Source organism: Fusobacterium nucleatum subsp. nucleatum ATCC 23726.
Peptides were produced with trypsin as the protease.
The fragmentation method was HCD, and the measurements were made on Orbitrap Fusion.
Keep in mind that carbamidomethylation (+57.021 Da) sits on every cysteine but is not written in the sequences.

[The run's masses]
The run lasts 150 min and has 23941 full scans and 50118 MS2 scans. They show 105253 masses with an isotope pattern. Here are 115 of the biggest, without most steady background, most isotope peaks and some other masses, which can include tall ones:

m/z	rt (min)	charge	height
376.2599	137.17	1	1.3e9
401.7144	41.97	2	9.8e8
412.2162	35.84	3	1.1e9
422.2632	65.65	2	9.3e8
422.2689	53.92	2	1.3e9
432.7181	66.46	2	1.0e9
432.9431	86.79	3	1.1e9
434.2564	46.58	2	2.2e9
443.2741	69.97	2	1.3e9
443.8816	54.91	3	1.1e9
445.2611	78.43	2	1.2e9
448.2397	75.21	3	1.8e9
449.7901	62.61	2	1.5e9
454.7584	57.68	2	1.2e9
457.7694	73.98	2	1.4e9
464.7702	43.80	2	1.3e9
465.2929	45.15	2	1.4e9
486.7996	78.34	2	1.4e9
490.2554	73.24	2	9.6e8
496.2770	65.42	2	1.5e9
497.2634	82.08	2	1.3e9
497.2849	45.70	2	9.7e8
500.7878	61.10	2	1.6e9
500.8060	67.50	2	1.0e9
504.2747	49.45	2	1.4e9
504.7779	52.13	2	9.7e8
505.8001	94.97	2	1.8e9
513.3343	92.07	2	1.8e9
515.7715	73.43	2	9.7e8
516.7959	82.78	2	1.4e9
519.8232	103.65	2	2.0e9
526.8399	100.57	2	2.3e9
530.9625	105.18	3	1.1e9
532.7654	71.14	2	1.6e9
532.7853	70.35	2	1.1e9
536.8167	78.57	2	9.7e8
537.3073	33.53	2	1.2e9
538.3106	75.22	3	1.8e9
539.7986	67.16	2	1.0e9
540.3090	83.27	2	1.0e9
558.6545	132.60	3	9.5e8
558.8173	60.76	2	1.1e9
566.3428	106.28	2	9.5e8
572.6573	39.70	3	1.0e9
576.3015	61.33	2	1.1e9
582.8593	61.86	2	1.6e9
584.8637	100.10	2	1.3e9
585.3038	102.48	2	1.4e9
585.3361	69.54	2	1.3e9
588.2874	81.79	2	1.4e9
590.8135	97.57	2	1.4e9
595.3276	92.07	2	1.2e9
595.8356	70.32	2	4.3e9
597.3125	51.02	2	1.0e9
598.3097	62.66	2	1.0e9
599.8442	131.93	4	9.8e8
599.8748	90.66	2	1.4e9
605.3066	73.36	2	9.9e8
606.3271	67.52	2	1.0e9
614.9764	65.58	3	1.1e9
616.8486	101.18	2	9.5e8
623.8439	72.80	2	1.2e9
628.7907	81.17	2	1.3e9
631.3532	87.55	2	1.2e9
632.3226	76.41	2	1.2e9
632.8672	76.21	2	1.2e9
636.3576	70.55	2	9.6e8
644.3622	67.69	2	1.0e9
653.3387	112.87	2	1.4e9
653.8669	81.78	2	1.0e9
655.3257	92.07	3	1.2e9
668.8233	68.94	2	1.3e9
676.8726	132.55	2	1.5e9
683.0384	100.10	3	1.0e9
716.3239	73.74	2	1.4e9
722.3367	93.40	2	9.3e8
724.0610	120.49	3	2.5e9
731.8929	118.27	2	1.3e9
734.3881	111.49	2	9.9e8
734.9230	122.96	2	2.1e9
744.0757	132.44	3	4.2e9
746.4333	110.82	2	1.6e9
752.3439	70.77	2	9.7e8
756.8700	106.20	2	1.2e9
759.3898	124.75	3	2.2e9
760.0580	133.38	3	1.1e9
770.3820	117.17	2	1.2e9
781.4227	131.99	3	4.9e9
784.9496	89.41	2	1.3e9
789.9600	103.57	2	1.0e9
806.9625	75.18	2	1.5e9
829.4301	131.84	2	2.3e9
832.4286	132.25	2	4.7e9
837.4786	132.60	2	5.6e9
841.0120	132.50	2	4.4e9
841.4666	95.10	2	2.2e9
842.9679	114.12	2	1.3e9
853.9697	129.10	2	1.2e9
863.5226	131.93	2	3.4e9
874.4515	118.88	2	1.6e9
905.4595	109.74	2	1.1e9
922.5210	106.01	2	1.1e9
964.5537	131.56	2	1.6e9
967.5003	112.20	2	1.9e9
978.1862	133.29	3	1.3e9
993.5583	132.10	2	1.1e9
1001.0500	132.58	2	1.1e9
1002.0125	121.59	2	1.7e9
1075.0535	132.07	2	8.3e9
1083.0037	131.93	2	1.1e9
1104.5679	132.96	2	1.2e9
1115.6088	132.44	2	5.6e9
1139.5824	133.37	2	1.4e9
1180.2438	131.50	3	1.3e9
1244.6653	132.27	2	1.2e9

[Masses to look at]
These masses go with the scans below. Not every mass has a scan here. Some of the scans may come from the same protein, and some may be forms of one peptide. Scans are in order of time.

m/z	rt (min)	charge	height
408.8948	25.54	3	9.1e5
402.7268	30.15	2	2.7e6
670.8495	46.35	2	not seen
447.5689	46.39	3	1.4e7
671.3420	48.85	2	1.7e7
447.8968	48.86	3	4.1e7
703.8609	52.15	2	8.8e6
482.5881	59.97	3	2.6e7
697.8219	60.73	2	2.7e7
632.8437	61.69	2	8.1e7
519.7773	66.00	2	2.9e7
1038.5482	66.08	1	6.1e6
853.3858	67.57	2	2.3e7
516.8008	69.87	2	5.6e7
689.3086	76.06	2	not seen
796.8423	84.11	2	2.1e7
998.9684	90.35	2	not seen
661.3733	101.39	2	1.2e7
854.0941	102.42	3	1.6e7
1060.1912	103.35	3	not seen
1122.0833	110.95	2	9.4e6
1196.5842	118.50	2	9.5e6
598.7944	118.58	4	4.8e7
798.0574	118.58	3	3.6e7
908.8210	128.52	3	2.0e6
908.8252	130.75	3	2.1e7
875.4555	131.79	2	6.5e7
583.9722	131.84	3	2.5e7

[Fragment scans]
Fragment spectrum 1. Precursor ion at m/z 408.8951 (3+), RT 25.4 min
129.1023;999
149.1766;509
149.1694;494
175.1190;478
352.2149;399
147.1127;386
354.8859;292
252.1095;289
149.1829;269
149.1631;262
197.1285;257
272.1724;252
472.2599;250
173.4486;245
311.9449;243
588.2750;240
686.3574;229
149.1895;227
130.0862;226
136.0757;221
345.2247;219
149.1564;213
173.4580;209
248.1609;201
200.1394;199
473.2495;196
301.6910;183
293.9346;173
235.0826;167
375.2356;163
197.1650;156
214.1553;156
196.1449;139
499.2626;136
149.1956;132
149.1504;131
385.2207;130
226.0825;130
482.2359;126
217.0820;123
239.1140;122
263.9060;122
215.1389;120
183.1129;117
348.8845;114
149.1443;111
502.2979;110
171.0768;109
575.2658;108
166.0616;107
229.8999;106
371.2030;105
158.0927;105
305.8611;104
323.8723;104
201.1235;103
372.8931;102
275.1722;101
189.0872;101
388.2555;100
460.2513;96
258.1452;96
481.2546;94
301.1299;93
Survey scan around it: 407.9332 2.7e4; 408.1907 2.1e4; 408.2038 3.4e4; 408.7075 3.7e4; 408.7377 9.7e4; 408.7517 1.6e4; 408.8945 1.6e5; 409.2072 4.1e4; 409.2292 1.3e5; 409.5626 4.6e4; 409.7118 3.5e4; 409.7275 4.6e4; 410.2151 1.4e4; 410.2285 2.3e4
Rank 1: KIENQLNHTK
Reliability: medium
Protein: CRISPR-associated protein Csx8 (Provisional) (csx8, D5RD30), if the peptide is right
Matched peaks:
- 129.1023: y1-H2O
- 147.1127: y1
- 130.0862: y1-NH3
- 248.1609: y2
- 499.2626: y4
- 385.2207: y3
- 482.2359: y4-NH3
- 481.2546: y4-H2O

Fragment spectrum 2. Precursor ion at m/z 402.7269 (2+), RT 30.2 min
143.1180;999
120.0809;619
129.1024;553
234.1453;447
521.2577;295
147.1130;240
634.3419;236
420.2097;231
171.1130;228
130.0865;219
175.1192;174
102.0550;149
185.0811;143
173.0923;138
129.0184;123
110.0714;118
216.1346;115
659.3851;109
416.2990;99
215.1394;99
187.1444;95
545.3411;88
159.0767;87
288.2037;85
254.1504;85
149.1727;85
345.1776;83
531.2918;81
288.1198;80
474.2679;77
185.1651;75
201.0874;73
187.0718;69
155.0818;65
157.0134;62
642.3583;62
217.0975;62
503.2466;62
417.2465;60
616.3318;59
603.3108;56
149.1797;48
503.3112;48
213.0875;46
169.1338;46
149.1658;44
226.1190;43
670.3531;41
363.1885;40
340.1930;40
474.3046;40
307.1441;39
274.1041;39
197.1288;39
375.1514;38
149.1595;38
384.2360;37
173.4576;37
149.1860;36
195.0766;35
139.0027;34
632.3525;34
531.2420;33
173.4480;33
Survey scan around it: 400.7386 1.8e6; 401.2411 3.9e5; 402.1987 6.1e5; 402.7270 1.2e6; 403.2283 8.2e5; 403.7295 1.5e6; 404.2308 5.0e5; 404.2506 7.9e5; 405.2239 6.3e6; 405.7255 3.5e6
Rank 1: AVLTGESK
Reliability: high
Protein: Glutamate--tRNA ligase (gltX, Q8RDZ8)
Matched peaks:
- 143.1180: a2
- 129.1024: y1-H2O
- 234.1453: y2
- 521.2577: y5
- 147.1130: y1
- 634.3419: y6
- 420.2097: y4
- 171.1130: b2
- 130.0865: y1-NH3
- 102.0550: E immonium
- 216.1346: y2-H2O
- 215.1394: int(LT)
- 187.1444: int(LT-CO)
- 159.0767: int(TG)
- 345.1776: y3-H2O
- 288.1198: int(TGE)
- 187.0718: int(GE)
- 503.2466: y5-H2O
- 616.3318: y6-H2O
- 363.1885: y3
- 274.1041: int(GES)
- 197.1288: int(LT-H2O)
- 375.1514: int(TGES)

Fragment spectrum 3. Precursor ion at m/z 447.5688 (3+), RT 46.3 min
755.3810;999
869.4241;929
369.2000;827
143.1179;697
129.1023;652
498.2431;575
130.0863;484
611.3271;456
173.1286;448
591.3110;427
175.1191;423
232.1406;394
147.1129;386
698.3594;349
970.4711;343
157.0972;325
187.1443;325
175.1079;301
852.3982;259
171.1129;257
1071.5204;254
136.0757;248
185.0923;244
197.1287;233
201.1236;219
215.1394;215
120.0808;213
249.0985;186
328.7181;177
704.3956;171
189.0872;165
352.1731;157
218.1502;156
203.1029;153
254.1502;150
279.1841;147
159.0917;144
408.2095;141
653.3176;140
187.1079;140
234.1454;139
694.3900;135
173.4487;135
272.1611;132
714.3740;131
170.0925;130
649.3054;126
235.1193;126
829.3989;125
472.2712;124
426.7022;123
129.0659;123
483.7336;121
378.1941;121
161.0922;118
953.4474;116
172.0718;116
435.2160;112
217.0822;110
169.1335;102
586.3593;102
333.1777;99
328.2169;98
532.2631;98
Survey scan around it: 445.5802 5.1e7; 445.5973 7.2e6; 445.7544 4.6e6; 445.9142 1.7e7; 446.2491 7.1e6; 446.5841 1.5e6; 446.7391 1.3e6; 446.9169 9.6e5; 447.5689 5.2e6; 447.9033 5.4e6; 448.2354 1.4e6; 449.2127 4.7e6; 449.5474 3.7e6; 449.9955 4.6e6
Rank 1: VGITTNGSLEHGR
Reliability: high
Protein: SpoIID/LytB domain protein (HMPREF0397_1364, D5RDS9)
Matched peaks:
- 755.3810: y7
- 869.4241: y8
- 369.2000: y3
- 143.1179: int(GI-CO)
- 129.1023: a2
- 498.2431: y4
- 611.3271: y5
- 173.1286: int(SL-CO)
- 175.1191: y1
- 232.1406: y2
- 698.3594: y6
- 970.4711: y9
- 157.0972: b2
- 187.1443: int(IT-CO)
- 175.1079: int(TT-CO)
- 852.3982: y8-NH3
- 171.1129: int(GI)
- 1071.5204: y10
- 185.0923: int(TT-H2O)
- 197.1287: int(IT-H2O)
- 201.1236: int(SL)
- 215.1394: int(IT)
- 352.1731: y3-NH3
- 203.1029: int(TT)
- 254.1502: int(GIT-H2O)
- 272.1611: int(GIT)
- 426.7022: y8-NH3²⁺
- 378.1941: y7²⁺
- 953.4474: y9-NH3
- 172.0718: int(NG)
- 435.2160: y8²⁺

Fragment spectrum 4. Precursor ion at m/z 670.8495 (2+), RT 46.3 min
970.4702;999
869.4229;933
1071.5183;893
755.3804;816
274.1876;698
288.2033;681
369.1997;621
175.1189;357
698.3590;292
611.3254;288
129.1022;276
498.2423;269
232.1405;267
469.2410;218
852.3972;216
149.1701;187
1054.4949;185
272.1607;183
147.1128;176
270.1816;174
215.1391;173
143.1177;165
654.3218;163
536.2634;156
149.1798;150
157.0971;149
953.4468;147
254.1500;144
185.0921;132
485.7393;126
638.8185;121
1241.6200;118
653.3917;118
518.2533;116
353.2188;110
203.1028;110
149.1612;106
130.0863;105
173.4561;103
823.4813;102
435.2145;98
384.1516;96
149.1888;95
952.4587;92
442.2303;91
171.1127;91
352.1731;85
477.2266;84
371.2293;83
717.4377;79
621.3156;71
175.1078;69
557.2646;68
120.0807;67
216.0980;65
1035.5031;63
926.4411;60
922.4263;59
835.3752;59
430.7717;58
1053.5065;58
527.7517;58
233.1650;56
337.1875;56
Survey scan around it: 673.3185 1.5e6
The same neutral mass as scan 3, in a different charge state and at about the same time. Shared peaks include that scan's y4, y5, y6, y7, y8, y8²⁺, y9 and y10.
Rank 1: VGITTNGSLEHGR
Reliability: high
Protein: SpoIID/LytB domain protein (HMPREF0397_1364, D5RDS9)
Matched peaks:
- 970.4702: y9
- 869.4229: y8
- 1071.5183: y10
- 755.3804: y7
- 369.1997: y3
- 175.1189: y1
- 698.3590: y6
- 611.3254: y5
- 129.1022: a2
- 498.2423: y4
- 232.1405: y2
- 852.3972: y8-NH3
- 1054.4949: y10-NH3
- 272.1607: int(GIT)
- 270.1816: b3
- 215.1391: int(IT)
- 143.1177: int(GI-CO)
- 536.2634: y10²⁺
- 157.0971: b2
- 953.4468: y9-NH3
- 254.1500: int(GIT-H2O)
- 185.0921: int(TT-H2O)
- 485.7393: y9²⁺
- 1241.6200: y12
- 353.2188: b4-H2O
- 203.1028: int(TT)
- 435.2145: y8²⁺
- 952.4587: y9-H2O
- 171.1127: int(GI)
- 352.1731: y3-NH3
- 477.2266: y9-NH3²⁺
- 371.2293: b4
- 621.3156: y12²⁺
- 175.1078: int(TT-CO)
- 216.0980: int(TN)
- 1053.5065: y10-H2O
- 527.7517: y10-NH3²⁺

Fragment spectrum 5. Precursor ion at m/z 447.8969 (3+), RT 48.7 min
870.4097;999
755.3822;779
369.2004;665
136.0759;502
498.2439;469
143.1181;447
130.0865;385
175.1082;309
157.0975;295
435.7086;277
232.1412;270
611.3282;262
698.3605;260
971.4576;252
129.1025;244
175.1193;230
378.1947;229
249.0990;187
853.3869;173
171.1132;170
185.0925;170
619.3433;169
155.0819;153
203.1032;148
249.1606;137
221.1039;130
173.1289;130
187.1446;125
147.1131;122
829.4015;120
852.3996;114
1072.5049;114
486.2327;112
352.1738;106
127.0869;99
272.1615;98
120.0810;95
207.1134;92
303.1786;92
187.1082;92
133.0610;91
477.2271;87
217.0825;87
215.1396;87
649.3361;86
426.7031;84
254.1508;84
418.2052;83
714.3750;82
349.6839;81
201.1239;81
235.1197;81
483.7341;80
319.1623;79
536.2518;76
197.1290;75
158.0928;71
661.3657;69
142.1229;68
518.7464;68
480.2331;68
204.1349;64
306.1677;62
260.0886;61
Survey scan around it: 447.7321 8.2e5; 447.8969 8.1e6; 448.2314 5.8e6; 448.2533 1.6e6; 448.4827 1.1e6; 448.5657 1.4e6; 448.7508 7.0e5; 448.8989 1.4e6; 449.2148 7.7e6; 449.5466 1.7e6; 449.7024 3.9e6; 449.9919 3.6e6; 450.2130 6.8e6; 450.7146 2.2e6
Relative to scan 3, the neutral mass is about 0.98 Da heavier. The peaks in common include that scan's y1, y2, y3, y4, y5, y6, y7 and y7²⁺. Shifted by that mass, divided by the ion's charge: scan 3's y8 to 870.4097, y8²⁺ to 435.7086, y9 to 971.4576, y10 to 1072.5049.
Rank 1: VGITTN(deam)GSLEHGR
Reliability: high
Protein: SpoIID/LytB domain protein (HMPREF0397_1364, D5RDS9)
Matched peaks:
- 870.4097: y8
- 755.3822: y7
- 369.2004: y3
- 498.2439: y4
- 143.1181: int(GI-CO)
- 175.1082: int(TT-CO)
- 157.0975: b2
- 435.7086: y8²⁺
- 232.1412: y2
- 611.3282: y5
- 698.3605: y6
- 971.4576: y9
- 129.1025: a2
- 175.1193: y1
- 378.1947: y7²⁺
- 853.3869: y8-NH3
- 171.1132: int(GI)
- 185.0925: int(TT-H2O)
- 203.1032: int(TT)
- 173.1289: int(SL-CO)
- 187.1446: int(IT-CO)
- 852.3996: y8-H2O
- 1072.5049: y10
- 486.2327: y9²⁺
- 352.1738: y3-NH3
- 272.1615: int(GIT)
- 477.2271: y9-H2O²⁺
- 217.0825: int(TN(deam))
- 215.1396: int(IT)
- 426.7031: y8-H2O²⁺
- 254.1508: int(GIT-H2O)
- 349.6839: y6²⁺
- 201.1239: int(SL)
- 197.1290: int(IT-H2O)
- 158.0928: y1-NH3
- 480.2331: y4-H2O
- 306.1677: y5²⁺
- 260.0886: int(N(deam)GS)

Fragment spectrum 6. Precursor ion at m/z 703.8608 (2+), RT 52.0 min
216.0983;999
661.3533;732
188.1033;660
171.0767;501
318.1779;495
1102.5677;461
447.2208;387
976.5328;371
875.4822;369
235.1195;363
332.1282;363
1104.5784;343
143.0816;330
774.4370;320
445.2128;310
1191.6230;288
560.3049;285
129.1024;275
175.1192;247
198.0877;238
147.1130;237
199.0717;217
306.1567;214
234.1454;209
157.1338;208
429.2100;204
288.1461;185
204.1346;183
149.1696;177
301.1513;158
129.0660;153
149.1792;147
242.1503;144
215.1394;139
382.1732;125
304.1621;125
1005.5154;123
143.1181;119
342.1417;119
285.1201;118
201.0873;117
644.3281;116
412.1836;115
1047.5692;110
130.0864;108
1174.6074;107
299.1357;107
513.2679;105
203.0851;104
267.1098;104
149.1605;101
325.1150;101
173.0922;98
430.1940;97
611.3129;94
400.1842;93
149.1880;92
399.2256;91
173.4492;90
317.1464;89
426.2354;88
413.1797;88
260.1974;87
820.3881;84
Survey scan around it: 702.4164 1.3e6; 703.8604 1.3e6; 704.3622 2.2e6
Rank 1: NTSGATTITLENGK
Reliability: high
Protein: SpoIID/LytB domain protein (HMPREF0397_1364, D5RDS9)
Matched peaks:
- 216.0983: b2
- 661.3533: y6
- 188.1033: a2
- 318.1779: y3
- 447.2208: y4
- 976.5328: y9
- 875.4822: y8
- 774.4370: y7
- 1191.6230: y12
- 560.3049: y5
- 129.1024: y1-H2O
- 198.0877: b2-H2O
- 147.1130: y1
- 199.0717: b2-NH3
- 429.2100: y4-H2O
- 204.1346: y2
- 301.1513: y3-NH3
- 129.0660: int(GA)
- 215.1394: int(TI)
- 342.1417: b4-H2O
- 285.1201: b3-H2O
- 644.3281: y6-NH3
- 1047.5692: y10
- 130.0864: y1-NH3
- 1174.6074: y12-NH3
- 173.0922: int(AT)
- 430.1940: y4-NH3
- 317.1464: int(TSGA)
- 413.1797: b5-H2O

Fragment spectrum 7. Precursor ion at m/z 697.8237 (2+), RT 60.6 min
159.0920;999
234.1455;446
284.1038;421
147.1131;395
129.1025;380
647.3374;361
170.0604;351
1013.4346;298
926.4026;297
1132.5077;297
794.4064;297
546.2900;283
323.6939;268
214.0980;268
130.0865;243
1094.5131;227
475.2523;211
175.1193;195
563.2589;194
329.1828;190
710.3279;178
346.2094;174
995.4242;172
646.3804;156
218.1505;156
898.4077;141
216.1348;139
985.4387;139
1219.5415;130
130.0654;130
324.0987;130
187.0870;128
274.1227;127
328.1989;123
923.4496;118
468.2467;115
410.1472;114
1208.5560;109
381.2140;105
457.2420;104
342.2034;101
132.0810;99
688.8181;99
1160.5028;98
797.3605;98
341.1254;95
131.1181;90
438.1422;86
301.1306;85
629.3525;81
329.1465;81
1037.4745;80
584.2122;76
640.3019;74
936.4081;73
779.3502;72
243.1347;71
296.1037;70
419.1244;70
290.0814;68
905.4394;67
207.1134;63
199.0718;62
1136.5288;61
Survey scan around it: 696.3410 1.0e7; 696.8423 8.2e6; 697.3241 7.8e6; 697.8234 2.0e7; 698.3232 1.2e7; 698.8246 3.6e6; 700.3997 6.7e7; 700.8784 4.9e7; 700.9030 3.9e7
Rank 1: WNGNEFTAEQAK
Reliability: high
Protein: Glutamate--tRNA ligase (gltX, Q8RDZ8)
Matched peaks:
- 159.0920: W immonium
- 284.1038: b2-NH3
- 147.1131: y1
- 129.1025: y1-H2O
- 647.3374: y6
- 794.4064: y7
- 546.2900: y5
- 130.0865: y1-NH3
- 1094.5131: y10
- 475.2523: y4
- 329.1828: y3-NH3
- 346.2094: y3
- 218.1505: y2
- 328.1989: y3-H2O
- 923.4496: y8
- 1208.5560: y11
- 457.2420: y4-H2O
- 688.8181: precursor-H2O²⁺
- 341.1254: b3-NH3
- 301.1306: b2
- 329.1465: int(AEQ)
- 584.2122: b5-NH3
- 905.4394: y8-H2O
Likely also present: RNYEFSESFSK (2+, m/z 697.32): y2 234.1455, y3 381.2140, y4 468.2467, b4 563.2589, b5 710.3279, b6 797.3605, b7 926.4026, b8 1013.4346, b9 1160.5028

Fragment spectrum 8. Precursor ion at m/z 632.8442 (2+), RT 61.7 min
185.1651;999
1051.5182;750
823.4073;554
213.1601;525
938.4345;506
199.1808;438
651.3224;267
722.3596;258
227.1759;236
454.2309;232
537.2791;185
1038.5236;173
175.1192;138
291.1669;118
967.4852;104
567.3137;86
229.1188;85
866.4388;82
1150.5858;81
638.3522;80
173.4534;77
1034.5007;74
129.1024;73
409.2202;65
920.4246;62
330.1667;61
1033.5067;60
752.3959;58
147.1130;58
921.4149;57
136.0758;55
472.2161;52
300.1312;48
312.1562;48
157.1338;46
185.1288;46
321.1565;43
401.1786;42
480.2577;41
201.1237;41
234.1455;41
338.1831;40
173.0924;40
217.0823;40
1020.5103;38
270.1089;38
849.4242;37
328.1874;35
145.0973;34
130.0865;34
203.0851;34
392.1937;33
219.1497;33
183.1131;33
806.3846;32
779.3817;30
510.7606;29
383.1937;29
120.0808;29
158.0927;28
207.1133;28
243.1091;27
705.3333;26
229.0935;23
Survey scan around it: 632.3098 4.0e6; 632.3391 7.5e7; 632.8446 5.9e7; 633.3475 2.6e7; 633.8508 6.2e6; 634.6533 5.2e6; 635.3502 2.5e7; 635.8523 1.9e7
Rank 1: LLATNNALYGSK
Reliability: fairly high
Protein: SpoIID/LytB domain protein (HMPREF0397_1364, D5RDS9)
Matched peaks:
- 199.1808: a2
- 227.1759: b2
- 454.2309: y4
- 1038.5236: y10
- 291.1669: y3
- 967.4852: y9
- 567.3137: y5
- 866.4388: y8
- 638.3522: y6
- 129.1024: y1-H2O
- 752.3959: y7
- 147.1130: y1
- 136.0758: Y immonium
- 300.1312: int(NNA)
- 401.1786: int(ATNN)
- 234.1455: y2
- 1020.5103: y10-H2O
- 130.0865: y1-NH3
- 510.7606: y10-H2O²⁺
Likely also present: IVLDTANGAAYR (2+, m/z 632.34): y1 175.1192, b2 213.1601, y2 338.1831, y3 409.2202, y4 480.2577, y5 537.2791, y6 651.3224, y7 722.3596, y8 823.4073, y9 938.4345, y10 1051.5182, y11 1150.5858

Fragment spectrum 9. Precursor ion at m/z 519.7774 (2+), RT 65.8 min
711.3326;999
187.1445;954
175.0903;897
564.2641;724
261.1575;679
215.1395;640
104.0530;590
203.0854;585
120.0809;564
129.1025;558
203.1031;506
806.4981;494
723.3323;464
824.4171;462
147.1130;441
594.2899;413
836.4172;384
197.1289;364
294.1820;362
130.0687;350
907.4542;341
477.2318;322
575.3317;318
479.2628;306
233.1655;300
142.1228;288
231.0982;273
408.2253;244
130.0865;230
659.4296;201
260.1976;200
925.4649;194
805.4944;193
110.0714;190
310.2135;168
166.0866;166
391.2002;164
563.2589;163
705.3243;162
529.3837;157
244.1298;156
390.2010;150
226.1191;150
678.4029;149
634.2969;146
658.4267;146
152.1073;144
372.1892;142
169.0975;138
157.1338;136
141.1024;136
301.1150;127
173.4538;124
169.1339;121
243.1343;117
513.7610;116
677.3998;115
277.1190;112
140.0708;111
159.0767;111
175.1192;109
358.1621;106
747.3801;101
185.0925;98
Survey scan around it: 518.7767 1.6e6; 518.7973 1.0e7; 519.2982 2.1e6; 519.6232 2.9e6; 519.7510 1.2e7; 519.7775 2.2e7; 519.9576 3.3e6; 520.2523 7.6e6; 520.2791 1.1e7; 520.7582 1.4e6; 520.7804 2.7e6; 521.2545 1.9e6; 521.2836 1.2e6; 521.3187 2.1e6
Rank 1: LTIFSSENK
Reliability: high
Protein: SpoIID/LytB domain protein (HMPREF0397_1364, D5RDS9)
Matched peaks:
- 711.3326: y6
- 187.1445: a2
- 564.2641: y5
- 261.1575: y2
- 215.1395: b2
- 120.0809: F immonium
- 129.1025: y1-H2O
- 824.4171: y7
- 147.1130: y1
- 197.1289: b2-H2O
- 907.4542: y8-H2O
- 477.2318: y4
- 130.0865: y1-NH3
- 925.4649: y8
- 310.2135: b3-H2O
- 244.1298: y2-NH3
- 390.2010: y3
- 372.1892: y3-H2O
Likely also present: MALEDANFK (2+, m/z 519.75): b2 203.0854, y2 294.1820, y3 408.2253, y4 479.2628, y5 594.2899, y6 723.3323, y7 836.4172

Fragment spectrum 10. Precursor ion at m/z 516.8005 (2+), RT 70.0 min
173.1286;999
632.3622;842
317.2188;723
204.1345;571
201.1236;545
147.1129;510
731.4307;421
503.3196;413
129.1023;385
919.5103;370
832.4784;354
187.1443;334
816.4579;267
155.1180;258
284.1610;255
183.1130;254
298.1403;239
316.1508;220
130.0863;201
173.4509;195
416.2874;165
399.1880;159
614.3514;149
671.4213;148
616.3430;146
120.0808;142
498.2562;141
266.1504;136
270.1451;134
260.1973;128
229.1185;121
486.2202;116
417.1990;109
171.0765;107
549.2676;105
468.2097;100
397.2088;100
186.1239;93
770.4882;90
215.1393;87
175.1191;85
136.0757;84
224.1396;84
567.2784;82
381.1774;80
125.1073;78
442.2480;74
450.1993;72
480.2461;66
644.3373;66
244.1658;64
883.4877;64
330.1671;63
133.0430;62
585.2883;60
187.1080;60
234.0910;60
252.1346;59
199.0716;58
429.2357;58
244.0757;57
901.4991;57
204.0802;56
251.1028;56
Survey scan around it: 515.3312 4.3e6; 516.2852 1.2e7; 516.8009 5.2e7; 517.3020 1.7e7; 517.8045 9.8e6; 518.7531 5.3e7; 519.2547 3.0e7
Rank 1: LSTVESVLGK
Reliability: high
Protein: SpoIID/LytB domain protein (HMPREF0397_1364, D5RDS9)
Matched peaks:
- 173.1286: a2
- 632.3622: y6
- 317.2188: y3
- 204.1345: y2
- 201.1236: b2
- 147.1129: y1
- 731.4307: y7
- 503.3196: y5
- 129.1023: y1-H2O
- 919.5103: y9
- 832.4784: y8
- 284.1610: b3-H2O
- 183.1130: b2-H2O
- 298.1403: int(VES-H2O)
- 316.1508: int(VES)
- 130.0863: y1-NH3
- 416.2874: y4
- 614.3514: y6-H2O
- 229.1185: int(VE)
- 417.1990: int(STVE)
- 186.1239: y2-H2O
- 330.1671: int(TVE)
- 187.1080: y2-NH3
- 429.2357: int(ESVL)
- 901.4991: y9-H2O

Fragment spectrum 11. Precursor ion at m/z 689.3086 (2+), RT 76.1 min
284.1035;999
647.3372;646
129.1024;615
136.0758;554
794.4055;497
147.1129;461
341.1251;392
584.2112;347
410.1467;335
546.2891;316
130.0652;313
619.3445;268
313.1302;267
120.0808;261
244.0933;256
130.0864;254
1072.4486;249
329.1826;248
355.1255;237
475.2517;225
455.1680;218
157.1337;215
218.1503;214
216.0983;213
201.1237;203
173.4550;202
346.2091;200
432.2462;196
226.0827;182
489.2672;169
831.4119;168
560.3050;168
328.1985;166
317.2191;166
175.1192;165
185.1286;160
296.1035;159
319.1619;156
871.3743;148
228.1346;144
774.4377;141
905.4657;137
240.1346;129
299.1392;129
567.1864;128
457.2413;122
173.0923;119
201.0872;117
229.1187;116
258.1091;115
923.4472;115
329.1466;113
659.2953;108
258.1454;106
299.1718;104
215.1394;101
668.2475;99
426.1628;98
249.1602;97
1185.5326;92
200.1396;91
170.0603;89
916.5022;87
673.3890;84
Compared with scan 7, this peptide measures about 17.03 Da lighter. The peaks in common include that scan's y1, y2, y3, y4, y5, y6, y7 and y8.
Rank 1: WNGN(-nh3)EFTAEQAK
Reliability: low
Not ruled out: WN(-nh3)GNEFTAEQAK, very low
Protein: Glutamate--tRNA ligase (gltX, Q8RDZ8), if the peptide is right
Matched peaks, assuming the first:
- 284.1035: b2-NH3
- 647.3372: y6
- 129.1024: y1-H2O
- 794.4055: y7
- 147.1129: y1
- 341.1251: b3-NH3
- 584.2112: b5
- 546.2891: y5
- 120.0808: F immonium
- 130.0864: y1-NH3
- 329.1826: y3-NH3
- 475.2517: y4
- 455.1680: b4
- 218.1503: y2
- 201.1237: y2-NH3
- 346.2091: y3
- 328.1985: y3-H2O
- 567.1864: b5-NH3
- 457.2413: y4-H2O
- 173.0923: int(TA)
- 201.0872: int(AE)
- 258.1091: int(EQ)
- 923.4472: y8
- 329.1466: int(AEQ)
- 200.1396: y2-H2O

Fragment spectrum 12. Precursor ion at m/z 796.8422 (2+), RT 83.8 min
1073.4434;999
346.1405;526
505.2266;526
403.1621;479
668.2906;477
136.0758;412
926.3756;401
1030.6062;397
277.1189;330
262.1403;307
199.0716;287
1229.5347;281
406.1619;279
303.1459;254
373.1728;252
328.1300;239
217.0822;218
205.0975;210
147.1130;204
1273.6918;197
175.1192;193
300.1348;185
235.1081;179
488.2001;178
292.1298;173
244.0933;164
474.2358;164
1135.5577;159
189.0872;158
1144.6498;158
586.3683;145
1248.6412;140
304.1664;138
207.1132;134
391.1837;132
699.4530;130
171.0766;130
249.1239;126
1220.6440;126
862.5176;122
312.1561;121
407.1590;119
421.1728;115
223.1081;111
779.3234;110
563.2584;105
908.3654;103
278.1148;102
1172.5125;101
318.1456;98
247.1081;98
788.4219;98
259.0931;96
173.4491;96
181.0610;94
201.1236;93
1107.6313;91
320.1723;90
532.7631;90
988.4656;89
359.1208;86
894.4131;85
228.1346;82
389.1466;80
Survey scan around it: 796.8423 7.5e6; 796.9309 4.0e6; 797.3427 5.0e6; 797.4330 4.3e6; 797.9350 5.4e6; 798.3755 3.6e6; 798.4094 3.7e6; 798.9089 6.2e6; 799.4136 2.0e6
Rank 1: ESFGVFEEYNEDK
Reliability: high
Protein: SpoIID/LytB domain protein (HMPREF0397_1364, D5RDS9)
Matched peaks:
- 1073.4434: y8
- 346.1405: b3-H2O
- 505.2266: y4
- 403.1621: b4-H2O
- 668.2906: y5
- 136.0758: Y immonium
- 926.3756: y7
- 277.1189: int(FE)
- 262.1403: y2
- 199.0716: b2-H2O
- 1229.5347: y10
- 406.1619: int(FEE)
- 373.1728: y3-H2O
- 217.0822: b2
- 205.0975: int(FG)
- 147.1130: y1
- 235.1081: int(SF)
- 488.2001: y4-NH3
- 292.1298: int(SFG)
- 244.0933: int(NE)
- 189.0872: a2
- 304.1664: int(FGV)
- 207.1132: int(SF-CO)
- 391.1837: y3
- 249.1239: int(FE-CO)
- 407.1590: int(EYN)
- 421.1728: b4
- 779.3234: y6-H2O
- 908.3654: y7-H2O
- 278.1148: int(YN)
- 1172.5125: y9
- 259.0931: int(EE)
- 359.1208: int(NED)
- 389.1466: int(EYN-H2O)

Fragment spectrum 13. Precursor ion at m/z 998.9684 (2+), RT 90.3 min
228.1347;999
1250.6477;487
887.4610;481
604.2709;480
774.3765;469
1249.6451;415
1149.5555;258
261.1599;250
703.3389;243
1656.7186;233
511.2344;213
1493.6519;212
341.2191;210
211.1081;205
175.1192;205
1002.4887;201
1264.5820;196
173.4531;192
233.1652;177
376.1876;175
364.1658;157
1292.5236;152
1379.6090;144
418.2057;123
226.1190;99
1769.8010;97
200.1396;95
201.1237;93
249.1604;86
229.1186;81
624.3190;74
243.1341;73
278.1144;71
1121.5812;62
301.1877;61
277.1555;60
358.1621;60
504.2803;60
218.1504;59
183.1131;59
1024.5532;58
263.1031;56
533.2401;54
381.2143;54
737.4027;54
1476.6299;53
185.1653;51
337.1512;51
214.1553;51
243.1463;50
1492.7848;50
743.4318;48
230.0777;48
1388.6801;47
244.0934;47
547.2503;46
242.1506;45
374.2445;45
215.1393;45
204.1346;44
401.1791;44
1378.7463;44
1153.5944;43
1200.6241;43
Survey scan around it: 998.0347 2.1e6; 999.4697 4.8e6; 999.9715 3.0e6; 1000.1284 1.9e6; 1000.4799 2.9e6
Rank 1: VQIYNDDFDIAVGENER
Reliability: high
Protein: SpoIID/LytB domain protein (HMPREF0397_1364, D5RDS9)
Matched peaks:
- 228.1347: b2
- 887.4610: y8
- 604.2709: y5
- 774.3765: y7
- 1149.5555: y10
- 703.3389: y6
- 1656.7186: y14
- 1493.6519: y13
- 341.2191: b3
- 211.1081: b2-NH3
- 175.1192: y1
- 1002.4887: y9
- 1264.5820: y11
- 376.1876: int(FDI)
- 1379.6090: y12
- 418.2057: y3
- 1769.8010: y15
- 200.1396: a2
- 201.1237: int(DI-CO)
- 249.1604: int(IY-CO)
- 229.1186: int(DI)
- 278.1144: int(YN)
- 277.1555: int(IY)
- 504.2803: b4
- 263.1031: int(DF)
- 1476.6299: y13-NH3
- 214.1553: int(QI-CO)
- 230.0777: int(ND)
- 244.0934: int(EN)
- 547.2503: y4
- 242.1506: int(QI)
- 401.1791: y3-NH3

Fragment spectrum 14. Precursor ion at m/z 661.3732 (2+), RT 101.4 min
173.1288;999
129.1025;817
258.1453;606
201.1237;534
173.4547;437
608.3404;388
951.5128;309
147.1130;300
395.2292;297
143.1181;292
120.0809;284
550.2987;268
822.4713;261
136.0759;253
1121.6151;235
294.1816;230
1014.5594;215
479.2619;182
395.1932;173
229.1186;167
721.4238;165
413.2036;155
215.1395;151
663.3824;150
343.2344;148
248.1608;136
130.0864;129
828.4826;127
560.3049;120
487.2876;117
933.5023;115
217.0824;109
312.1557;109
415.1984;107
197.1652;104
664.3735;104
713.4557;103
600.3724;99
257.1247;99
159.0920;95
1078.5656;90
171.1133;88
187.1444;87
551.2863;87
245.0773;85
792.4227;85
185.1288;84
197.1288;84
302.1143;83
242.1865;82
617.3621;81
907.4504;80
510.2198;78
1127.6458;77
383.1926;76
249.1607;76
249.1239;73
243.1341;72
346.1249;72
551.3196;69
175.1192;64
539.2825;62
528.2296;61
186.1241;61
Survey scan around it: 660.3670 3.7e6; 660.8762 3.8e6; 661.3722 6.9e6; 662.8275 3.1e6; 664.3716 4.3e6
Rank 1: EKITLENTVFK
Reliability: medium
Protein: a variant or close relative of SpoIID/LytB domain protein (HMPREF0397_1364, D5RDS9), if the peptide is right
Matched peaks:
- 129.1025: y1-H2O
- 258.1453: b2
- 608.3404: y5
- 951.5128: y8
- 147.1130: y1
- 120.0809: F immonium
- 294.1816: y2
- 343.2344: a3
- 130.0864: y1-NH3
- 933.5023: y8-H2O

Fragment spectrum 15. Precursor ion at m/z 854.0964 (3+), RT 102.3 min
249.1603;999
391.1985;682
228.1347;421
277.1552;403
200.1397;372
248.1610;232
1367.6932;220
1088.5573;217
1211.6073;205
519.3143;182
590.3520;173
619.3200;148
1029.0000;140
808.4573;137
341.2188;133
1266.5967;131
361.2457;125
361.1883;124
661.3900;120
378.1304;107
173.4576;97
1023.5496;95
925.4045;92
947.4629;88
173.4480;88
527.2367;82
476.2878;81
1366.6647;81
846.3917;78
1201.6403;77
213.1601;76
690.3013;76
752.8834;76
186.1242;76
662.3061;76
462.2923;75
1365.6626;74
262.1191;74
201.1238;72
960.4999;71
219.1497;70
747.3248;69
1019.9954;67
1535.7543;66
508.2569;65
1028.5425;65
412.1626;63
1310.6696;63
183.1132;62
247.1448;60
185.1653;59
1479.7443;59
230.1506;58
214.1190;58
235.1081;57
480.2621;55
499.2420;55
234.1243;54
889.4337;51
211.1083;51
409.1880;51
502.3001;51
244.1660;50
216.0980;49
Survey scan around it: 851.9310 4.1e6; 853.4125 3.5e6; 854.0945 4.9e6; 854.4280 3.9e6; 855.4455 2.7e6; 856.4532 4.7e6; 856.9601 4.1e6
Rank 1: YINIYGAGFGHGVGMSQFAAGTLTK
Reliability: high
Protein: SpoIID/LytB domain protein (HMPREF0397_1364, D5RDS9)
Matched peaks:
- 249.1603: a2
- 391.1985: b3
- 228.1347: int(IN)
- 277.1552: b2
- 200.1397: int(IN-CO)
- 248.1610: y2
- 1367.6932: y14
- 1211.6073: y12
- 519.3143: y5
- 590.3520: y6
- 1029.0000: y21²⁺
- 808.4573: y8
- 341.2188: int(INI)
- 361.2457: y3
- 661.3900: y7
- 1023.5496: y10
- 947.4629: y20²⁺
- 752.8834: y15²⁺
- 462.2923: y4
- 262.1191: int(GFG)
- 1019.9954: y21-H2O²⁺
- 1310.6696: y13
- 230.1506: y2-H2O
- 214.1190: int(GVG)
- 216.0980: int(SQ)

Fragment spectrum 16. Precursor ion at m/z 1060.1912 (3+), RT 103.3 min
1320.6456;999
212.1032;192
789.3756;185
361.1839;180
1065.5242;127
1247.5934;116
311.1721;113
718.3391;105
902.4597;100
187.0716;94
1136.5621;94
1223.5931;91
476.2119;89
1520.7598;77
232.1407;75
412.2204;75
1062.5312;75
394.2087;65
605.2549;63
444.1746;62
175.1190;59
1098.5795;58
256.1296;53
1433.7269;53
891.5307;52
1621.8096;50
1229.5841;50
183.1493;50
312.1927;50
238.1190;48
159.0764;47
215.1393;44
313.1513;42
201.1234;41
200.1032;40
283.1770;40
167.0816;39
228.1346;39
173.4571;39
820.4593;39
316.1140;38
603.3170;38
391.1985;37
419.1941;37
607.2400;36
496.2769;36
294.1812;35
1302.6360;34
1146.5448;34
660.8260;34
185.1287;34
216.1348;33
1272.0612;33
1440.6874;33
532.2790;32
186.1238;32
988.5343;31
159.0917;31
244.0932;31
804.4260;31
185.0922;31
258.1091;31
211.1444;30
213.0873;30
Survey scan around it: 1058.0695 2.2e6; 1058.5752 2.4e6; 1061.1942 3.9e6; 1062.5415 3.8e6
Rank 1: GEEGAYNSKPITPNVTSLPSAYLALEDEGR
Reliability: high
Protein: SpoIID/LytB domain protein (HMPREF0397_1364, D5RDS9)
Matched peaks:
- 1320.6456: y12
- 212.1032: int(PN)
- 789.3756: y7
- 361.1839: y3
- 1065.5242: y9
- 1247.5934: b12
- 311.1721: int(PNV)
- 718.3391: y6
- 902.4597: y8
- 187.0716: b2
- 1136.5621: y10
- 1223.5931: y11
- 476.2119: y4
- 1520.7598: y14
- 232.1407: y2
- 412.2204: int(TPNV)
- 605.2549: y5
- 444.1746: b5
- 175.1190: y1
- 256.1296: int(PSA)
- 1433.7269: y13
- 1621.8096: y15
- 1229.5841: b12-H2O
- 183.1493: int(PI-CO)
- 312.1927: int(PIT)
- 238.1190: int(PSA-H2O)
- 159.0764: a2
- 215.1393: int(IT)
- 313.1513: int(TPN)
- 201.1234: int(VT)
- 167.0816: int(PS-H2O)
- 316.1140: b3
- 603.3170: int(PSAYLA)
- 419.1941: int(PSAY)
- 607.2400: b6
- 294.1812: int(PIT-H2O)
- 1302.6360: y12-H2O
- 1146.5448: b11
- 660.8260: y12²⁺
- 185.1287: int(LA)
- 216.1348: int(SK)
- 1440.6874: b14-H2O
- 532.2790: int(PSAYL)
- 185.0922: int(PS)
- 258.1091: int(EGA)
- 211.1444: int(PI)

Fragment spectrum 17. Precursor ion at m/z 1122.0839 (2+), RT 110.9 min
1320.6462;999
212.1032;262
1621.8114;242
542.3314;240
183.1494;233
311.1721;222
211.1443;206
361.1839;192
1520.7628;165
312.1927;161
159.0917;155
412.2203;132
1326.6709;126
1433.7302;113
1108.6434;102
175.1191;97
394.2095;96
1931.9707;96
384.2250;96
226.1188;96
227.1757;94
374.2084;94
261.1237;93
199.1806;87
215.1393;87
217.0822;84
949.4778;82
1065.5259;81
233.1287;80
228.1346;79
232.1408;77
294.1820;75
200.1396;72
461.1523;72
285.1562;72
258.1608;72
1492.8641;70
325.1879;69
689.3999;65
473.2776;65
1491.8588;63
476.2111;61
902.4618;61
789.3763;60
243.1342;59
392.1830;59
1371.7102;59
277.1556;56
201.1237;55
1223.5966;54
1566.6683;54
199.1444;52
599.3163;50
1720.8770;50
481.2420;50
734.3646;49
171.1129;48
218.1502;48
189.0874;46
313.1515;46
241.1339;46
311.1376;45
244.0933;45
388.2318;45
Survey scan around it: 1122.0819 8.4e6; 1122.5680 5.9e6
Relative to scan 16, the neutral mass is about 935.40 Da lighter. Shared peaks include that scan's y7, y8, y9, y11, y12, y13, y14 and y15. Shifted by that mass: scan 16's b11 to 211.1443 (b2 here), b12 to 312.1927 (b3 here).
Rank 1: PITPNVTSLPSAYLALEDEGR
Reliability: high
Protein: SpoIID/LytB domain protein (HMPREF0397_1364, D5RDS9)
Matched peaks:
- 1320.6462: y12
- 212.1032: int(PN)
- 1621.8114: y15
- 183.1494: a2
- 311.1721: int(PNV)
- 211.1443: b2
- 361.1839: y3
- 1520.7628: y14
- 312.1927: b3
- 412.2203: int(TPNV)
- 1433.7302: y13
- 175.1191: y1
- 1931.9707: y18
- 215.1393: int(IT)
- 1065.5259: y9
- 232.1408: y2
- 294.1820: b3-H2O
- 476.2111: y4
- 902.4618: y8
- 789.3763: y7
- 243.1342: int(LE)
- 277.1556: int(YL)
- 201.1237: int(VT)
- 1223.5966: y11
- 1720.8770: y16
- 189.0874: int(TS)
- 313.1515: int(TPN)

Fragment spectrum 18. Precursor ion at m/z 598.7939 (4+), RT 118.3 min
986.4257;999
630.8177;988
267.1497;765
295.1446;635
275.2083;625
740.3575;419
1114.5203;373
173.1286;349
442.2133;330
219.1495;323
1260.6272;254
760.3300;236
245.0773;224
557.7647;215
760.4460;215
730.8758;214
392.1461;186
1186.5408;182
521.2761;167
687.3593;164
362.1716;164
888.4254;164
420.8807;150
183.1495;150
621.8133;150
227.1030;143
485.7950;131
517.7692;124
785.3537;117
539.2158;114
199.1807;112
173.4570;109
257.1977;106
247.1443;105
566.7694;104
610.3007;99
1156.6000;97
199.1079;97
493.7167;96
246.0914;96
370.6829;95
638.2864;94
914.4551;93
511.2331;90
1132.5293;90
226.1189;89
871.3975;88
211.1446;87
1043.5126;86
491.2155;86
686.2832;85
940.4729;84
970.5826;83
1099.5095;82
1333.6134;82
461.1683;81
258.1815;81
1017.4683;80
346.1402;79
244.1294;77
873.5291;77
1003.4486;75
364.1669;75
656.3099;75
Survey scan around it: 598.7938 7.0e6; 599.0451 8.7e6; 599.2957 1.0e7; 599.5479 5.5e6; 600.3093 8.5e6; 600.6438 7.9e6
Rank 1: FFFVDEFSLPELREDMDKK
Reliability: high
Protein: Glutamate--tRNA ligase (gltX, Q8RDZ8)
Matched peaks:
- 630.8177: y10²⁺
- 267.1497: a2
- 295.1446: b2
- 275.2083: y2
- 740.3575: int(PELRED)
- 1114.5203: b9-H2O
- 442.2133: b3
- 219.1495: int(FV-CO)
- 1260.6272: y10
- 245.0773: int(DE)
- 730.8758: y12²⁺
- 392.1461: int(DEF)
- 521.2761: y4
- 687.3593: y11²⁺
- 362.1716: int(FVD)
- 420.8807: y10³⁺
- 183.1495: int(LP-CO)
- 621.8133: y10-H2O²⁺
- 227.1030: int(PE)
- 517.7692: y8²⁺
- 785.3537: b6
- 257.1977: y2-H2O
- 247.1443: int(FV)
- 199.1079: int(PE-CO)
- 1132.5293: b9
- 211.1446: int(LP)
- 491.2155: int(FVDE)
- 258.1815: y2-NH3
- 244.1294: int(DK)
- 656.3099: b5

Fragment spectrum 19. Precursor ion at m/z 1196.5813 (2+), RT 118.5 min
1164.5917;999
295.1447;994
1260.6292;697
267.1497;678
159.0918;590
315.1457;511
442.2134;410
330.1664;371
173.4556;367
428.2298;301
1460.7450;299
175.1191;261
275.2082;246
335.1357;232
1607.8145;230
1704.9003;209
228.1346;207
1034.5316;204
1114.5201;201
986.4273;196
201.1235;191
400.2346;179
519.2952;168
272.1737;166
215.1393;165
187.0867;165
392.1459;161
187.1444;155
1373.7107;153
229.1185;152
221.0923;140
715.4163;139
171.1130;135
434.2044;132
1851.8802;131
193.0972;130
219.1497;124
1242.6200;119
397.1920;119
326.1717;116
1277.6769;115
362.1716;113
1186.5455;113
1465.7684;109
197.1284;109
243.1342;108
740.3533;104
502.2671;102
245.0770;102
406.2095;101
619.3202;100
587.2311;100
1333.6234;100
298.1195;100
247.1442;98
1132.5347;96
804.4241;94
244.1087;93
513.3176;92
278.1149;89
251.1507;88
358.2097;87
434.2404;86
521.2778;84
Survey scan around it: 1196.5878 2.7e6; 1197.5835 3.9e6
The same neutral mass as scan 18, at another charge and at about the same time. Shared peaks include scan 18's b2, b3, b9, y2, y4 and y10.
Rank 1: FFFVDEFSLPELREDMDKK
Reliability: high
Protein: Glutamate--tRNA ligase (gltX, Q8RDZ8)
Matched peaks:
- 295.1447: b2
- 1260.6292: y10
- 267.1497: a2
- 442.2134: b3
- 1460.7450: y12
- 275.2082: y2
- 1607.8145: y13
- 1034.5316: y8
- 1114.5201: b9-H2O
- 392.1459: int(DEF)
- 1373.7107: y11
- 1851.8802: y15
- 1242.6200: y10-H2O
- 362.1716: int(FVD)
- 1132.5347: b9
- 521.2778: y4
Likely also present: GYNVLQPMGWDSFGLPAENAAIQNGTHPAIWTK (3+, m/z 1195.25): b2 221.0923, b3 335.1357, b4 434.2044, y3 434.2404, y6 715.4163

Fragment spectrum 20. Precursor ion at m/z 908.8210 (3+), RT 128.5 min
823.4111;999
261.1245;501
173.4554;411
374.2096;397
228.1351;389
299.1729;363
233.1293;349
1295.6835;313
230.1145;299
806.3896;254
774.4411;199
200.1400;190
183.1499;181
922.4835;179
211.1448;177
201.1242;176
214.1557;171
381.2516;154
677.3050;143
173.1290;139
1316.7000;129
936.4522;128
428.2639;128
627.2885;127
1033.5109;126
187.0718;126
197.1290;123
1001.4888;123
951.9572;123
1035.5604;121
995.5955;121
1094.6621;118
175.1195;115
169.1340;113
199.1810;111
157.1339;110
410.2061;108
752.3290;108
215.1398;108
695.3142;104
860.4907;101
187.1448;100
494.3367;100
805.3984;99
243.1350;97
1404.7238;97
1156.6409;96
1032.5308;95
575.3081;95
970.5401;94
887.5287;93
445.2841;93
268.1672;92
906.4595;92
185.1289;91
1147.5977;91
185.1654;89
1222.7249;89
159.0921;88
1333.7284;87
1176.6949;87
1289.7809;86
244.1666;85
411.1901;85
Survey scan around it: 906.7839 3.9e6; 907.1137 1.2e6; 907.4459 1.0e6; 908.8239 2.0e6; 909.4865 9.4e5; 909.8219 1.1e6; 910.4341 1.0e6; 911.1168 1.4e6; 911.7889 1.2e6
Rank 1: LGLPLPYN(deam)TFGAAIPYLVPVNDNHK
Reliability: medium
Not ruled out: LGLPLPYNTFGAAIPYLVPVNDNHK as its M+1 isotope, very low
Protein: SpoIID/LytB domain protein (HMPREF0397_1364, D5RDS9), if the peptide is right
Matched peaks, assuming the first:
- 823.4111: y7
- 374.2096: int(LPY)
- 1295.6835: y11
- 806.3896: y7-NH3
- 922.4835: y8
- 381.2516: b4
- 677.3050: int(PVNDNH)
- 1316.7000: b13
- 627.2885: y5
- 1035.5604: y9
- 494.3367: b5
- 805.3984: y7-H2O
- 970.5401: b9
- 268.1672: int(GLP)

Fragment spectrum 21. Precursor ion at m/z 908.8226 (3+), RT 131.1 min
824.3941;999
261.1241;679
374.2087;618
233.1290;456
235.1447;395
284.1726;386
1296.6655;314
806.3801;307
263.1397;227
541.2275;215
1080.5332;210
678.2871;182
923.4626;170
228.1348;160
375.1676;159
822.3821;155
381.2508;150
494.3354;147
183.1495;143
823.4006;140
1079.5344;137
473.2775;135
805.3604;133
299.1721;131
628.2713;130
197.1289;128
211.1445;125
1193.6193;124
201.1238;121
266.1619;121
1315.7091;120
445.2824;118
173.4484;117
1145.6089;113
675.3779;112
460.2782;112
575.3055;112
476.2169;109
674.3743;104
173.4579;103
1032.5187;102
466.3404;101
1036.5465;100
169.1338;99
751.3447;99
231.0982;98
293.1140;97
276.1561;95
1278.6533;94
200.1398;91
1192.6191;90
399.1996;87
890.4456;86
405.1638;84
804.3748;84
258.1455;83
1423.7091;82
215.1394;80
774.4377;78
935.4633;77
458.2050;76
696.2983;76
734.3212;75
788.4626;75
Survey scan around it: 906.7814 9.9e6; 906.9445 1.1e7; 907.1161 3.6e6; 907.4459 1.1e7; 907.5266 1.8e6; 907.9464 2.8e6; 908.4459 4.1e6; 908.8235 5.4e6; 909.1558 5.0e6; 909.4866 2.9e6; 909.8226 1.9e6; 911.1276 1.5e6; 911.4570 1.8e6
Rank 1: LGLPLPYNTFGAAIPYLVPVNDN(deam)HK
Reliability: fairly high
Protein: SpoIID/LytB domain protein (HMPREF0397_1364, D5RDS9)
Matched peaks:
- 824.3941: y7
- 374.2087: int(LPY)
- 284.1726: y2
- 1296.6655: y11
- 806.3801: y7-H2O
- 541.2275: int(PVNDN(deam))
- 678.2871: int(PVNDN(deam)H)
- 923.4626: y8
- 375.1676: int(PYN)
- 381.2508: b4
- 494.3354: b5
- 473.2775: int(PYLV)
- 628.2713: y5
- 266.1619: y2-H2O
- 1315.7091: b13
- 476.2169: int(PYNT)
- 466.3404: a5
- 1036.5465: y9
- 1278.6533: y11-H2O
- 399.1996: y3

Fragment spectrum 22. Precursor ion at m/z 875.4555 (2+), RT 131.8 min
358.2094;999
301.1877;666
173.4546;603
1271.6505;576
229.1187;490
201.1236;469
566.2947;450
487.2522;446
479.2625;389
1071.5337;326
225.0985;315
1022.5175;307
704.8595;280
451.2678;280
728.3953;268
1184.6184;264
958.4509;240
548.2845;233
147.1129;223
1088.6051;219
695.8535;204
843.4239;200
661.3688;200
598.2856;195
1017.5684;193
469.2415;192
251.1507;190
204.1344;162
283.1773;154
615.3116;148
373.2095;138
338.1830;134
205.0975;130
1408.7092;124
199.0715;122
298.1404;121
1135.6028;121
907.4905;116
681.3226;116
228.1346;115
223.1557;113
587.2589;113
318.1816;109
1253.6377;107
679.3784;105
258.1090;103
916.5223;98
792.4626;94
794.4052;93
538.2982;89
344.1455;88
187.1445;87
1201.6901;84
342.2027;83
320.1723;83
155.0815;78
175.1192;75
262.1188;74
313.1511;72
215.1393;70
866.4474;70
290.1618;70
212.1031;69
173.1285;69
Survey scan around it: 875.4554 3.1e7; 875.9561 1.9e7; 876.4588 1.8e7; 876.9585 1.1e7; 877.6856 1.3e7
Rank 1: DLLHSLLDDLQEGPGK
Reliability: high
Protein: Glutamate--tRNA ligase (gltX, Q8RDZ8)
Matched peaks:
- 358.2094: y4
- 301.1877: y3
- 1271.6505: y12
- 229.1187: b2
- 201.1236: a2
- 566.2947: b5
- 487.2522: y5
- 479.2625: b4
- 1071.5337: y10
- 225.0985: int(HS)
- 1022.5175: b9
- 704.8595: y13²⁺
- 451.2678: a4
- 728.3953: y7
- 1184.6184: y11
- 958.4509: y9
- 548.2845: b5-H2O
- 147.1129: y1
- 695.8535: y13-H2O²⁺
- 843.4239: y8
- 661.3688: b6-H2O
- 598.2856: y6-NH3
- 469.2415: y5-H2O
- 251.1507: int(LH)
- 204.1344: y2
- 283.1773: y3-H2O
- 615.3116: y6
- 338.1830: int(LHS)
- 1408.7092: y13
- 1135.6028: b10
- 907.4905: b8
- 223.1557: int(LH-CO)
- 1253.6377: y12-H2O
- 679.3784: b6
- 258.1090: int(QE)
- 792.4626: b7
- 538.2982: a5
- 344.1455: int(LDD)
- 342.2027: b3
- 320.1723: int(LHS-H2O)
- 155.0815: int(GP)
- 866.4474: precursor-H2O²⁺
- 212.1031: int(GPG)

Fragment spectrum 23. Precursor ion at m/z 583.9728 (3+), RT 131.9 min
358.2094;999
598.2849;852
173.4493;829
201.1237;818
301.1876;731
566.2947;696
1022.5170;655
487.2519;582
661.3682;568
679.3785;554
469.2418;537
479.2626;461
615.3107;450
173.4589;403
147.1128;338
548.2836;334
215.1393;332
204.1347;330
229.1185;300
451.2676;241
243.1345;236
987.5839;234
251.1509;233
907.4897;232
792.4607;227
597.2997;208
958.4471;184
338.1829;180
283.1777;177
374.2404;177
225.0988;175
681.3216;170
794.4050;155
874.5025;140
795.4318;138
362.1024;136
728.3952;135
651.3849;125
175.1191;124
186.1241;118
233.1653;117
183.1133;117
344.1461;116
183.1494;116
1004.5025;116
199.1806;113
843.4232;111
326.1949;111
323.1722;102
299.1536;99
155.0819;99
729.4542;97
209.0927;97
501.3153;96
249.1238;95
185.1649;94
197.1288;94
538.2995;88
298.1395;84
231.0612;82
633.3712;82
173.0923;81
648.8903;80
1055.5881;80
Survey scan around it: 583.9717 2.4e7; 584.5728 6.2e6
The same neutral mass as scan 22, at another charge and at about the same time. The peaks in common include that scan's y2, y3, y4, y5, y6, y7, y8 and y9.
Rank 1: DLLHSLLDDLQEGPGK
Reliability: high
Protein: Glutamate--tRNA ligase (gltX, Q8RDZ8)
Matched peaks:
- 358.2094: y4
- 598.2849: y6-NH3
- 201.1237: a2
- 301.1876: y3
- 566.2947: b5
- 1022.5170: b9
- 487.2519: y5
- 661.3682: b6-H2O
- 679.3785: b6
- 469.2418: y5-H2O
- 479.2626: b4
- 615.3107: y6
- 147.1128: y1
- 548.2836: b5-H2O
- 204.1347: y2
- 229.1185: b2
- 451.2676: a4
- 251.1509: int(LH)
- 907.4897: b8
- 792.4607: b7
- 597.2997: y6-H2O
- 958.4471: y9
- 338.1829: int(LHS)
- 283.1777: y3-H2O
- 225.0988: int(HS)
- 728.3952: y7
- 651.3849: a6
- 186.1241: y2-H2O
- 344.1461: int(LDD)
- 1004.5025: b9-H2O
- 843.4232: y8
- 299.1536: y6-H2O²⁺
- 155.0819: int(GP)
- 538.2995: a5
- 231.0612: int(DD)

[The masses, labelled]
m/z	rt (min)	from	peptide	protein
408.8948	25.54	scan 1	KIENQLNHTK (uncertain)	csx8, if the peptide is right
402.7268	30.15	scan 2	AVLTGESK	gltX
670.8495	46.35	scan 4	VGITTNGSLEHGR	SpoIID/LytB domain protein (D5RDS9)
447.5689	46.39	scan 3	VGITTNGSLEHGR	SpoIID/LytB domain protein (D5RDS9)
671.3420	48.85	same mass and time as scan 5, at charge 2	VGITTN(deam)GSLEHGR	SpoIID/LytB domain protein (D5RDS9)
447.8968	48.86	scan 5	VGITTN(deam)GSLEHGR	SpoIID/LytB domain protein (D5RDS9)
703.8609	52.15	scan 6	NTSGATTITLENGK	SpoIID/LytB domain protein (D5RDS9)
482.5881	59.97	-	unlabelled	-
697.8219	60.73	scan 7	WNGNEFTAEQAK	gltX
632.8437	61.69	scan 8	LLATNNALYGSK	SpoIID/LytB domain protein (D5RDS9)
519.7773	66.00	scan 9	LTIFSSENK	SpoIID/LytB domain protein (D5RDS9)
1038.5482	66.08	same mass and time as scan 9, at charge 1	LTIFSSENK	SpoIID/LytB domain protein (D5RDS9)
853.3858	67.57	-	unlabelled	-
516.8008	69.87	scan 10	LSTVESVLGK	SpoIID/LytB domain protein (D5RDS9)
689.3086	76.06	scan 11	WNGN(-nh3)EFTAEQAK (uncertain)	gltX, if the peptide is right
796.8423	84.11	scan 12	ESFGVFEEYNEDK	SpoIID/LytB domain protein (D5RDS9)
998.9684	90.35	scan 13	VQIYNDDFDIAVGENER	SpoIID/LytB domain protein (D5RDS9)
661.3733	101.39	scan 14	EKITLENTVFK (uncertain)	a variant or close relative of SpoIID/LytB domain protein (D5RDS9), if the peptide is right
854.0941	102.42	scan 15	YINIYGAGFGHGVGMSQFAAGTLTK	SpoIID/LytB domain protein (D5RDS9)
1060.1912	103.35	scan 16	GEEGAYNSKPITPNVTSLPSAYLALEDEGR	SpoIID/LytB domain protein (D5RDS9)
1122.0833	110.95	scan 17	PITPNVTSLPSAYLALEDEGR	SpoIID/LytB domain protein (D5RDS9)
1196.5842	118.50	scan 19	FFFVDEFSLPELREDMDKK	gltX
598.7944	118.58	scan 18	FFFVDEFSLPELREDMDKK	gltX
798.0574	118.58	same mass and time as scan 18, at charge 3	FFFVDEFSLPELREDMDKK	gltX
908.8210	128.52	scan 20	LGLPLPYN(deam)TFGAAIPYLVPVNDNHK (uncertain)	SpoIID/LytB domain protein (D5RDS9), if the peptide is right
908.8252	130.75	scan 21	LGLPLPYNTFGAAIPYLVPVNDN(deam)HK	SpoIID/LytB domain protein (D5RDS9)
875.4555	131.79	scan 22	DLLHSLLDDLQEGPGK	gltX
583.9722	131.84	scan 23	DLLHSLLDDLQEGPGK	gltX

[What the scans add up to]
- Scans 2, 7, 18, 19, 22 and 23: 4 peptides of Glutamate--tRNA ligase (gltX, Q8RDZ8). These scans cover residues 389-407, 438-465 and 472-479 of its 510 residues. Scan 11 may belong here too.
- Scans 3, 4, 5, 6, 8, 9, 10, 12, 13, 15, 16, 17 and 21: 11 peptides of SpoIID/LytB domain protein (HMPREF0397_1364, D5RDS9). These scans cover residues 61-98, 204-270, 288-297, 303-341 and 346-359 of its 516 residues. Scans 14 and 20 may belong here too.